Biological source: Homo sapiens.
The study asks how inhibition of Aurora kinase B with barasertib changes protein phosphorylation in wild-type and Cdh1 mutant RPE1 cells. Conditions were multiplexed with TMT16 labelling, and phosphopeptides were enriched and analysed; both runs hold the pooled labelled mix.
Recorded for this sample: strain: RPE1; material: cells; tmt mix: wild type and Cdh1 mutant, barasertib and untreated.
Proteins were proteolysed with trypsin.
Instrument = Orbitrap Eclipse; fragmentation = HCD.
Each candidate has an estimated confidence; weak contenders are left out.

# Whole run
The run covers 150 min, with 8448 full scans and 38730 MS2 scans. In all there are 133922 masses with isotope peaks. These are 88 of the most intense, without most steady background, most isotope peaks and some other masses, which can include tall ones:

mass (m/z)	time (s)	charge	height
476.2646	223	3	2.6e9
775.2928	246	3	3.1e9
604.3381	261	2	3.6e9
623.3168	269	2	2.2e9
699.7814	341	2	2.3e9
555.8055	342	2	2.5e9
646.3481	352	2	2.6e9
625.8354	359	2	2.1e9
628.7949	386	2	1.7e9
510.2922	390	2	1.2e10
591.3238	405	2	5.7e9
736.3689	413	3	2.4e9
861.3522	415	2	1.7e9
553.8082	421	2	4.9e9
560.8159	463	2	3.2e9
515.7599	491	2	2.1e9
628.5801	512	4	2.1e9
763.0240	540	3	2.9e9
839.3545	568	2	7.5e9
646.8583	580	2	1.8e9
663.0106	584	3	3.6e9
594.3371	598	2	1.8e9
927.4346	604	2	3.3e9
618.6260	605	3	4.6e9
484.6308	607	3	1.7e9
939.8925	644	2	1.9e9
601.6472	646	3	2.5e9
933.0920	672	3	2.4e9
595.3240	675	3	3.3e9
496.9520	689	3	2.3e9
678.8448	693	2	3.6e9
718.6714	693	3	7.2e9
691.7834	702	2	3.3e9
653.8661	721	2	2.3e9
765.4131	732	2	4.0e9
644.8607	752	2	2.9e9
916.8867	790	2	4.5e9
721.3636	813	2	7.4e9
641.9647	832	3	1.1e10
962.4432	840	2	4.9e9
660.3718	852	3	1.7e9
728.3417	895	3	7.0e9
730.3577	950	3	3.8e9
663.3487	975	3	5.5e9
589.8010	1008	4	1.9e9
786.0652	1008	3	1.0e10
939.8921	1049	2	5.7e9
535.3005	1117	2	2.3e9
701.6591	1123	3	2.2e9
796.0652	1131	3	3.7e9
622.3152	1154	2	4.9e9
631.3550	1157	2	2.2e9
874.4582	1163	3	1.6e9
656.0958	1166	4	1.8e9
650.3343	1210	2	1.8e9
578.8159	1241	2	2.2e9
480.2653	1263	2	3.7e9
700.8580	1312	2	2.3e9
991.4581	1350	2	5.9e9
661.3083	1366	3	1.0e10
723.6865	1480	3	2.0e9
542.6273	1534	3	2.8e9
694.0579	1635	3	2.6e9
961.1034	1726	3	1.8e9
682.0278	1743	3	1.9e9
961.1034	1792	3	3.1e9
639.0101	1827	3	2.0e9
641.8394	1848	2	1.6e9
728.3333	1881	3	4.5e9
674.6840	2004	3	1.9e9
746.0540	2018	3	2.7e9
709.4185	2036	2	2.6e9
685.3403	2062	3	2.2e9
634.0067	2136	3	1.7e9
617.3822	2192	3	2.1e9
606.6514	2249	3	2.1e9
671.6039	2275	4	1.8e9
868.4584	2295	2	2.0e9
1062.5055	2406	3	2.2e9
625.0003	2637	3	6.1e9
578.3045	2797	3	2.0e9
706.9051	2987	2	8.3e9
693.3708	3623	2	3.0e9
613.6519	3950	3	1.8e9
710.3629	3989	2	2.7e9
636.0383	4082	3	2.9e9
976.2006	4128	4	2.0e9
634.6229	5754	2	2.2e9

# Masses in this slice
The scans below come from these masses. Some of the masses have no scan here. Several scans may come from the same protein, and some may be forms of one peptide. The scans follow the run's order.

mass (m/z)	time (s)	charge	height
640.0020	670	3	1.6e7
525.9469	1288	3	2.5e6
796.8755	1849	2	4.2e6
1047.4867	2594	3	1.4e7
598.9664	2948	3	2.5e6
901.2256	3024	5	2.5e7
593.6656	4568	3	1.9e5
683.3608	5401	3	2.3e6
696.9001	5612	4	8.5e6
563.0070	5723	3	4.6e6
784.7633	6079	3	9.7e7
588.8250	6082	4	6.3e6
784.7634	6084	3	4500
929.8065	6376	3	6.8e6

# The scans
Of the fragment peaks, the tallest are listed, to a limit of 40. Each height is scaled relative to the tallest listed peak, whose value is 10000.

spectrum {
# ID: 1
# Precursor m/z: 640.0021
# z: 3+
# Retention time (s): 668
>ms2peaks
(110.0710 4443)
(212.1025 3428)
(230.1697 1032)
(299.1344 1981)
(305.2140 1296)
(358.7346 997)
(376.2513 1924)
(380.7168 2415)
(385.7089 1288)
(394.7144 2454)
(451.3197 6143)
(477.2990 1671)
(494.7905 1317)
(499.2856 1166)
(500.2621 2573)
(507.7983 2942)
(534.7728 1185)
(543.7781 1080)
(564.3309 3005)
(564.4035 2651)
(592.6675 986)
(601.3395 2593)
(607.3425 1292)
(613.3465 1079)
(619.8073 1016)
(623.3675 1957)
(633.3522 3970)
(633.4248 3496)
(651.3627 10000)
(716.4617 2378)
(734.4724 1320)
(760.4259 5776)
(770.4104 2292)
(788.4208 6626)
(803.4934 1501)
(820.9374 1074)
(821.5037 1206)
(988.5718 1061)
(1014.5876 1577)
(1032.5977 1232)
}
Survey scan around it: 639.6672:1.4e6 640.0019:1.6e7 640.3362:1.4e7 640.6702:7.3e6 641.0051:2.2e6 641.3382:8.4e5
Match: [+304.2071]-ATSSHPNSTS[+79.9663]LK[+304.2071] (prob. 0.95)
From: E3 ubiquitin/ISG15 ligase TRIM25 (TRIM25, Q14258)
Marked peaks: 110.0710 [imm H] | 212.1025 [internal PN] | 299.1344 [internal PNS] | 305.2140 [cleaved tag] | 376.2513 [b1] | 385.7089 [b5-H2O++] | 394.7144 [b5++] | 451.3197 [y1] | 477.2990 [b2] | 500.2621 [b7++] | 534.7728 [b8-H2O++] | 543.7781 [b8++] | 564.3309 [b3] | 564.4035 [y2] | 607.3425 [precursor-H3PO4+++] | 623.3675 [a4] | 633.3522 [b4-H2O] | 633.4248 [y3-H3PO4] | 651.3627 [b4] | 734.4724 [y4-H3PO4] | 760.4259 [a5] | 770.4104 [b5-H2O] | 788.4208 [b5] | 821.5037 [y5-H3PO4] | 1032.5977 [y7-H3PO4]

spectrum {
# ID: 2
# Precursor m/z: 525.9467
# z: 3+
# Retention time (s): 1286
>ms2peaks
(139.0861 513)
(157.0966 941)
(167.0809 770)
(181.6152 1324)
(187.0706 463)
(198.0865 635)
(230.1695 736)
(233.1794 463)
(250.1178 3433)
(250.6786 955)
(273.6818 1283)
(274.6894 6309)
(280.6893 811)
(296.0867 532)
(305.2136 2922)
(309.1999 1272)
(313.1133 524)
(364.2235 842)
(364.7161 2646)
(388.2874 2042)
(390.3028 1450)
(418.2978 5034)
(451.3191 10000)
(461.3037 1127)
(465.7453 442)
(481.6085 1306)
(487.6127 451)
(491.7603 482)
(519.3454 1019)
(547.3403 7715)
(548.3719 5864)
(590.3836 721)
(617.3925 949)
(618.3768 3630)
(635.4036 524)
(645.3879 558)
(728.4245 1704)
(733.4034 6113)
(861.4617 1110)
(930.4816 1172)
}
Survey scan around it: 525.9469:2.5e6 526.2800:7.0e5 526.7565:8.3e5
Match: [+304.2071]-LEADQS[+79.9663]PK[+304.2071] (prob. 0.99)
From: Centromere protein F (CENPF, P49454)
Marked peaks: 187.0706 [internal AD] | 274.6894 [y2++] | 305.2136 [cleaved tag] | 309.1999 [y3-H3PO4++] | 390.3028 [a1] | 418.2978 [b1] | 451.3191 [y1] | 519.3454 [a2] | 547.3403 [b2] | 548.3719 [y2] | 590.3836 [a3] | 617.3925 [y3-H3PO4] | 618.3768 [b3] | 733.4034 [b4] | 861.4617 [b5] | 930.4816 [b6-H3PO4]

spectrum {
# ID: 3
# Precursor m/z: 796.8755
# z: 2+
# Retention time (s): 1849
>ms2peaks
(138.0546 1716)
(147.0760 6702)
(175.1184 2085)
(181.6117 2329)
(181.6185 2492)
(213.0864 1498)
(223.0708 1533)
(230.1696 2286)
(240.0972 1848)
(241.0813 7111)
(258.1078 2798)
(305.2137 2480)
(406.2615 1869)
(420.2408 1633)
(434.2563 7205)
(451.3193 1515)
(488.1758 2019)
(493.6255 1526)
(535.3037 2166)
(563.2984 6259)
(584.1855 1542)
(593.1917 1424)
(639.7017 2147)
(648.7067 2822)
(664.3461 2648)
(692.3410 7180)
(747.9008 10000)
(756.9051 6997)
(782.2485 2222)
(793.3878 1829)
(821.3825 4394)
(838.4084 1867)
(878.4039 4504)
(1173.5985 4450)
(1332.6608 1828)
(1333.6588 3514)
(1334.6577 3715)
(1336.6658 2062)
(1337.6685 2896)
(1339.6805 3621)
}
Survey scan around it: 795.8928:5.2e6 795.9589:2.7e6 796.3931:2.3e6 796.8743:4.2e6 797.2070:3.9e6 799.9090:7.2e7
Match: unidentified

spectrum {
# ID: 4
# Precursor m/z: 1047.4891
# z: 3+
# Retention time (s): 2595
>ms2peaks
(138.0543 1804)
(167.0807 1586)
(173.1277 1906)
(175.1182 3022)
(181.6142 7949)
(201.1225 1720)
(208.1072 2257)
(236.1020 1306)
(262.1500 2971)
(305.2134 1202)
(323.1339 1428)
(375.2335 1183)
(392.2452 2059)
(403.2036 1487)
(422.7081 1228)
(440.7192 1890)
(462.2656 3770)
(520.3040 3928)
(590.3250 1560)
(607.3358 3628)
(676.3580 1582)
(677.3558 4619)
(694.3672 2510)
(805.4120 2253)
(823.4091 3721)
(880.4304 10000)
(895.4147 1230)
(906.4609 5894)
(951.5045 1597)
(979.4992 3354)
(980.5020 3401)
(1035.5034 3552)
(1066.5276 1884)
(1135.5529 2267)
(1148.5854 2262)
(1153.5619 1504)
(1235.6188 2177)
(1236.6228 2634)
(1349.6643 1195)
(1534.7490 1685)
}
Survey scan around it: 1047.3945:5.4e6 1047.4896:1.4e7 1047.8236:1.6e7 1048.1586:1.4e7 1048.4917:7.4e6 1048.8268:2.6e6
Match: [+304.2071]-SQSSEGVSSLSSS[+79.9663]PSNSLETQSQSLSR (prob. 0.50); else [+304.2071]-SQSSEGVSSLS[+79.9663]SSPSNSLETQSQSLSR (prob. 0.20); else [+304.2071]-SQSSEGVSSLSSSPS[+79.9663]NSLETQSQSLSR (prob. 0.15); else [+304.2071]-SQSSEGVSSLSS[+79.9663]SPSNSLETQSQSLSR (prob. 0.15)
Localization is not certain.
From: Ubiquitin conjugation factor E4 B (UBE4B, O95155)
Marked peaks, assuming the first: 173.1277 [internal SL-CO] | 175.1182 [y1] | 201.1225 [internal SL] | 262.1500 [y2] | 305.2134 [cleaved tag] | 375.2335 [y3] | 392.2452 [b1] | 462.2656 [y4] | 520.3040 [b2] | 590.3250 [y5] | 607.3358 [b3] | 676.3580 [b4-H2O] | 677.3558 [y6] | 694.3672 [b4] | 805.4120 [y7] | 823.4091 [b5] | 880.4304 [b6] | 906.4609 [y8] | 951.5045 [a7] | 979.4992 [b7] | 980.5020 [b7 isotope] | 1035.5034 [y9] | 1066.5276 [b8] | 1135.5529 [b9-H2O] | 1148.5854 [y10] | 1153.5619 [b9] | 1235.6188 [y11] | 1236.6228 [y11 isotope] | 1349.6643 [y12]

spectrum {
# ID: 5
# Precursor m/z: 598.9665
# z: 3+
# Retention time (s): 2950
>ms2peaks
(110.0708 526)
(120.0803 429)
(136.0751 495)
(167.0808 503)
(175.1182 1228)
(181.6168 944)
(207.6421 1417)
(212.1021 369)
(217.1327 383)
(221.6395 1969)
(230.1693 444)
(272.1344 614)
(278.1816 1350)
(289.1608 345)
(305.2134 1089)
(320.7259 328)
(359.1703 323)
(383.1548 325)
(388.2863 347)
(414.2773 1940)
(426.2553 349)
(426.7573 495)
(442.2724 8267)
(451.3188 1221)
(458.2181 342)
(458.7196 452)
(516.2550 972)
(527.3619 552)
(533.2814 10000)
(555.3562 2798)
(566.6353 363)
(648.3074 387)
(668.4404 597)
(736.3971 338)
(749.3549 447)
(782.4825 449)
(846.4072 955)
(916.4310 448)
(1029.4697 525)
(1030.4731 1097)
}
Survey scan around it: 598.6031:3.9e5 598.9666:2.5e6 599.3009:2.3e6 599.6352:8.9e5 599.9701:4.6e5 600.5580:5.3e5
Match: [+304.2071]-HLLNS[+79.9663]PTDPFNR (prob. 0.99)
From: Ubiquitin conjugation factor E4 B (UBE4B, O95155)
Marked peaks: 110.0708 [imm H] | 120.0803 [imm F] | 175.1182 [y1] | 221.6395 [b1++] | 272.1344 [y2-NH3] | 278.1816 [b2++] | 289.1608 [y2] | 305.2134 [cleaved tag] | 359.1703 [internal PFN] | 414.2773 [a1] | 426.2553 [b5-H3PO4++] | 442.2724 [b1] | 458.2181 [y8-H3PO4++] | 516.2550 [y4-NH3] | 527.3619 [a2] | 533.2814 [y4] | 555.3562 [b2] | 648.3074 [y5] | 668.4404 [b3] | 749.3549 [y6] | 782.4825 [b4] | 846.4072 [y7] | 1029.4697 [y9-H3PO4]

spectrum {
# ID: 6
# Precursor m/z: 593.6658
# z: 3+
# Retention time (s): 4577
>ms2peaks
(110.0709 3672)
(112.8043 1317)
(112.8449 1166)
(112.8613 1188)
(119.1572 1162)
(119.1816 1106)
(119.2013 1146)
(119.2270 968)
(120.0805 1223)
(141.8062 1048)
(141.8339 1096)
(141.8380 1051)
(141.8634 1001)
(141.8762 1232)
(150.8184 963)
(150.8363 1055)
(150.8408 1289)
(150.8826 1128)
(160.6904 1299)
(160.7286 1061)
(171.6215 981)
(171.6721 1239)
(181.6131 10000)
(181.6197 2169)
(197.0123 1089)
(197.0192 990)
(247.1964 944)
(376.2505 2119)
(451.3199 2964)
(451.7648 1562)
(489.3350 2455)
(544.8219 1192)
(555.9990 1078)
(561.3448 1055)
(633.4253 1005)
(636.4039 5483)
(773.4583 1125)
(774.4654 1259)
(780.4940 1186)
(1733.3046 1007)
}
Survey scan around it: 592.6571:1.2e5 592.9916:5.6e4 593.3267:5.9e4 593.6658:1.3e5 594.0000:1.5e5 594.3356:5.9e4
Match: [+304.2071]-ALFHQFS[+79.9663]LK[+304.2071] (prob. 0.99)
From: Rap guanine nucleotide exchange factor 5 (RAPGEF5, Q92565)
Marked peaks: 110.0709 [imm H] | 120.0805 [imm F] | 376.2505 [b1] | 451.3199 [y1] | 489.3350 [b2] | 633.4253 [y3-H3PO4] | 636.4039 [b3] | 773.4583 [b4] | 780.4940 [y4-H3PO4]

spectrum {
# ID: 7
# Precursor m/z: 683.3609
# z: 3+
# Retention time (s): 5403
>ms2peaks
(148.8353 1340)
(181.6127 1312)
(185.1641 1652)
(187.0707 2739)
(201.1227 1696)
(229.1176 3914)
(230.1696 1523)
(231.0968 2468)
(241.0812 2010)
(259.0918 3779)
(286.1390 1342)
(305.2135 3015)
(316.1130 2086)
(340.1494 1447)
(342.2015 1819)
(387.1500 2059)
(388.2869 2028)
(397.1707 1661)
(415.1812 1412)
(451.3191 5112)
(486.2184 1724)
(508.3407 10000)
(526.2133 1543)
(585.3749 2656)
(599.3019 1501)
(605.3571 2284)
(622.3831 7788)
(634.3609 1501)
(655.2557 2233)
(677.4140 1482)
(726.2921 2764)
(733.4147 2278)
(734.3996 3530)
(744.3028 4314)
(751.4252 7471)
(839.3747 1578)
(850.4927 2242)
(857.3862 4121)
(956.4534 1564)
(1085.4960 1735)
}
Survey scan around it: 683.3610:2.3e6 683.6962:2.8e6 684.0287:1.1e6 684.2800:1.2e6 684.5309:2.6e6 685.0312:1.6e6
Match: EEVGEEAIVELVENGK[+304.2071] (prob. 0.99)
From: Myosin-9 (MYH9, P35579)
Marked peaks: 187.0707 [internal GE] | 201.1227 [internal EV-CO] | 229.1176 [internal EV] | 231.0968 [a2] | 241.0812 [b2-H2O] | 259.0918 [b2] | 286.1390 [internal EVG] | 305.2135 [cleaved tag] | 316.1130 [internal GEE] | 340.1494 [b3-H2O] | 342.2015 [internal IVE] | 387.1500 [internal GEEA] | 397.1707 [b4-H2O] | 415.1812 [b4] | 451.3191 [y1] | 508.3407 [y2] | 526.2133 [b5-H2O] | 605.3571 [y3-NH3] | 622.3831 [y3] | 655.2557 [b6-H2O] | 726.2921 [b7-H2O] | 733.4147 [y4-H2O] | 734.3996 [y4-NH3] | 744.3028 [b7] | 751.4252 [y4] | 839.3747 [b8-H2O] | 850.4927 [y5] | 857.3862 [b8] | 956.4534 [b9] | 1085.4960 [b10]

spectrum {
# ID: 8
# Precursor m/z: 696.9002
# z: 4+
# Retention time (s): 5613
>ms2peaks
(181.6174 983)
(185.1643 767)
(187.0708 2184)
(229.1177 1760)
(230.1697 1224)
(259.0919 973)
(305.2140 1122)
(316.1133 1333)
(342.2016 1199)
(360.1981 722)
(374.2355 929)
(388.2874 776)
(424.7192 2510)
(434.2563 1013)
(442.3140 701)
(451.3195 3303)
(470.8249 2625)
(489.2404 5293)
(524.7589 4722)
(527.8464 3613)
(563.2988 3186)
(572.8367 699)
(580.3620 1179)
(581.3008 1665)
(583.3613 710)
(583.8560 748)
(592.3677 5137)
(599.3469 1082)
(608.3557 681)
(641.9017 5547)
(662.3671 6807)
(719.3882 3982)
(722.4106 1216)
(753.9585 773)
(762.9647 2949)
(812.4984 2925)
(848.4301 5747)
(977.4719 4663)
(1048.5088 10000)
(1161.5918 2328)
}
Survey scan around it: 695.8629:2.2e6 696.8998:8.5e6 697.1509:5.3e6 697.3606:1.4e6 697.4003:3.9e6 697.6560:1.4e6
Match: [+304.2071]-EEVGEEAIVELVENGK[+304.2071]K[+304.2071] (prob. 0.99)
From: Myosin-9 (MYH9, P35579)
Marked peaks: 187.0708 [internal GE] | 229.1177 [internal EV] | 259.0919 [internal EE] | 305.2140 [cleaved tag] | 316.1133 [internal GEE] | 342.2016 [internal IVE] | 434.2563 [b1] | 442.3140 [y2++] | 451.3195 [y1] | 470.8249 [y3++] | 527.8464 [y4++] | 563.2988 [b2] | 583.3613 [y5-H2O++] | 583.8560 [y5-NH3++] | 592.3677 [y5++] | 641.9017 [y6++] | 662.3671 [b3] | 719.3882 [b4] | 753.9585 [y8-H2O++] | 762.9647 [y8++] | 812.4984 [y9++] | 848.4301 [b5] | 977.4719 [b6] | 1048.5088 [b7] | 1161.5918 [b8]

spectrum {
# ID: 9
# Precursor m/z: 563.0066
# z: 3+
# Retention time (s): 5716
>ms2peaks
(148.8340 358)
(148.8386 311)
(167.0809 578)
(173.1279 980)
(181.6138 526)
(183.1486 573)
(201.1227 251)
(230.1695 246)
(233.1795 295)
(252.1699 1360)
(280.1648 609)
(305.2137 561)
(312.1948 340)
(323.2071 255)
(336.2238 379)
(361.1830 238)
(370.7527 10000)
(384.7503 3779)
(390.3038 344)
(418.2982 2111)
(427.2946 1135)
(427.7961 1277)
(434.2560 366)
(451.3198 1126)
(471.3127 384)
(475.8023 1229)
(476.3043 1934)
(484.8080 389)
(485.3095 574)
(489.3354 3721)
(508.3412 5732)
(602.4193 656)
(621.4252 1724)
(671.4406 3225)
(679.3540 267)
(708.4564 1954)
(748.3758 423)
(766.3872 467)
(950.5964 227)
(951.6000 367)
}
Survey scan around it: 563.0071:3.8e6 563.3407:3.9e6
Match: [+304.2071]-LALS[+79.9663]PLSLGK[+304.2071] (prob. 0.99)
From: Centromere protein F (CENPF, P49454)
Marked peaks: 173.1279 [internal LS-CO] | 201.1227 [internal LS] | 305.2137 [cleaved tag] | 390.3038 [a1] | 418.2982 [b1] | 451.3198 [y1] | 489.3354 [b2] | 508.3412 [y2] | 602.4193 [b3] | 621.4252 [y3] | 671.4406 [b4-H3PO4] | 708.4564 [y4]

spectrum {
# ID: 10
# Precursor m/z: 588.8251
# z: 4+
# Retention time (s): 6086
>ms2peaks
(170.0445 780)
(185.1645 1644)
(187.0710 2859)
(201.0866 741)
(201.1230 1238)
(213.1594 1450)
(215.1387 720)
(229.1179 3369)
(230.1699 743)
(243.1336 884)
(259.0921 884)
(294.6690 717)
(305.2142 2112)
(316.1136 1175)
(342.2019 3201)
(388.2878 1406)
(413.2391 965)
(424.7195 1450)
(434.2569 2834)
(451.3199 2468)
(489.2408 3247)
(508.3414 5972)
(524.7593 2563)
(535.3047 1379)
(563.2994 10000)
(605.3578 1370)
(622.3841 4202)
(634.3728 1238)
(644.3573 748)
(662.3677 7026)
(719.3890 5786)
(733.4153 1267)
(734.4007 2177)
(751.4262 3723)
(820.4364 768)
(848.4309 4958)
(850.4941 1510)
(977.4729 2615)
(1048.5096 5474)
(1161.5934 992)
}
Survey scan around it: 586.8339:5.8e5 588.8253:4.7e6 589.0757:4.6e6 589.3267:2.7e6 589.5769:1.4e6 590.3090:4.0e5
Relative to scan 7, the neutral mass is about 304.21 Da heavier. Recurring here: that scan's y1, y2, y3, y4 and y5. Moved by the same mass: that scan's b2 to 563.2994, b4 to 719.3890, b7 to 1048.5096, b8 to 1161.5934.
Match: [+304.2071]-EEVGEEAIVELVENGK[+304.2071] (prob. 0.99)
From: Myosin-9 (MYH9, P35579)
Marked peaks: 185.1645 [internal IV-CO] | 187.0710 [internal GE] | 201.0866 [internal EA] | 201.1230 [internal EV-CO] | 213.1594 [internal IV] | 215.1387 [internal EL-CO] | 229.1179 [internal EV] | 243.1336 [internal EL] | 259.0921 [internal EE] | 305.2142 [cleaved tag] | 316.1136 [internal GEE] | 342.2019 [internal IVE] | 413.2391 [internal EAIV] | 434.2569 [b1] | 451.3199 [y1] | 508.3414 [y2] | 535.3047 [a2] | 563.2994 [b2] | 605.3578 [y3-NH3] | 622.3841 [y3] | 634.3728 [a3] | 644.3573 [b3-H2O] | 662.3677 [b3] | 719.3890 [b4] | 733.4153 [y4-H2O] | 734.4007 [y4-NH3] | 751.4262 [y4] | 820.4364 [a5] | 848.4309 [b5] | 850.4941 [y5] | 977.4729 [b6] | 1048.5096 [b7] | 1161.5934 [b8]

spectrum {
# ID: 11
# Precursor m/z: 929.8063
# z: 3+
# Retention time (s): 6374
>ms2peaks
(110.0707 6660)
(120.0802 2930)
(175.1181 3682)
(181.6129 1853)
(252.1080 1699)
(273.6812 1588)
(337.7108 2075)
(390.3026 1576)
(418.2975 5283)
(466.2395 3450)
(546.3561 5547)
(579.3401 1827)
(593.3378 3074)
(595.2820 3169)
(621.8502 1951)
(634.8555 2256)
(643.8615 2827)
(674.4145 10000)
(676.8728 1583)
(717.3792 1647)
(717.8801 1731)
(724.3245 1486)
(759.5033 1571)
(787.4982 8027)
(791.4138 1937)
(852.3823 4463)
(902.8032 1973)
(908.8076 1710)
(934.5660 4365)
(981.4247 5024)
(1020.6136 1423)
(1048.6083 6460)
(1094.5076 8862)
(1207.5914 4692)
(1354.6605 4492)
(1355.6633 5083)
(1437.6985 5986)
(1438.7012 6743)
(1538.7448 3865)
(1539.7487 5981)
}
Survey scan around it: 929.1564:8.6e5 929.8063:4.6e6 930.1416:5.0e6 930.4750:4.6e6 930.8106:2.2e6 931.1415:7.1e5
Match: [+304.2071]-LQQLFNHTM[+15.9949]FILEQEEYQR (prob. 0.99)
From: Myosin-9 (MYH9, P35579) (or a close relative)
Marked peaks: 110.0707 [imm H] | 120.0802 [imm F] | 175.1181 [y1] | 252.1080 [internal NH] | 390.3026 [a1] | 418.2975 [b1] | 466.2395 [y3] | 546.3561 [b2] | 593.3378 [b7++] | 595.2820 [y4] | 634.8555 [b8-H2O++] | 643.8615 [b8++] | 674.4145 [b3] | 717.3792 [b9++] | 717.8801 [b9++ isotope] | 724.3245 [y5] | 759.5033 [a4] | 787.4982 [b4] | 852.3823 [y6] | 934.5660 [b5] | 981.4247 [y7] | 1020.6136 [a6] | 1048.6083 [b6] | 1094.5076 [y8] | 1207.5914 [y9] | 1354.6605 [y10] | 1355.6633 [y10 isotope] | 1437.6985 [y11-CH4SO] | 1438.7012 [y11-CH4SO isotope] | 1538.7448 [y12-CH4SO] | 1539.7487 [y12-CH4SO isotope]

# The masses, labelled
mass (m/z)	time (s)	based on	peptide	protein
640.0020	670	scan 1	[+304.2071]-ATSSHPNSTS[+79.9663]LK[+304.2071]	TRIM25
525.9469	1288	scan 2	[+304.2071]-LEADQS[+79.9663]PK[+304.2071]	CENPF
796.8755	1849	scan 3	unassigned	-
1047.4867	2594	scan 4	[+304.2071]-SQSSEGVSSLSSS[+79.9663]PSNSLETQSQSLSR (site uncertain)	UBE4B
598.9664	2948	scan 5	[+304.2071]-HLLNS[+79.9663]PTDPFNR	UBE4B
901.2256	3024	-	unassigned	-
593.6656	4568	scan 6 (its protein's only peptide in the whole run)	[+304.2071]-ALFHQFS[+79.9663]LK[+304.2071]	RAPGEF5 (rests on one peptide)
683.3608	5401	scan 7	EEVGEEAIVELVENGK[+304.2071]	MYH9
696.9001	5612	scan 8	[+304.2071]-EEVGEEAIVELVENGK[+304.2071]K[+304.2071]	MYH9
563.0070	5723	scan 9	[+304.2071]-LALS[+79.9663]PLSLGK[+304.2071]	CENPF
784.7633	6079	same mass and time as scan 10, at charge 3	[+304.2071]-EEVGEEAIVELVENGK[+304.2071]	MYH9
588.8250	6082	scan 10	[+304.2071]-EEVGEEAIVELVENGK[+304.2071]	MYH9
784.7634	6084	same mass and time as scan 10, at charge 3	[+304.2071]-EEVGEEAIVELVENGK[+304.2071]	MYH9
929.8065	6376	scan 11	[+304.2071]-LQQLFNHTM[+15.9949]FILEQEEYQR	MYH9 (or a close relative)

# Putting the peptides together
- Scans 2 and 9: 2 peptides of Centromere protein F (CENPF, P49454). These scans cover residues 816-823 and 3020-3029 of its 3114 residues.
- Scans 4 and 5: 2 peptides of Ubiquitin conjugation factor E4 B (UBE4B, O95155). These scans cover residues 76-102 and 1261-1272 of its 1302 residues.
- Scans 7, 8, 10 and 11: 3 peptides of Myosin-9 (MYH9, P35579). These scans cover residues 48-64 and 476-494 of its 1960 residues. 1 of the peptides could also come from a close relative.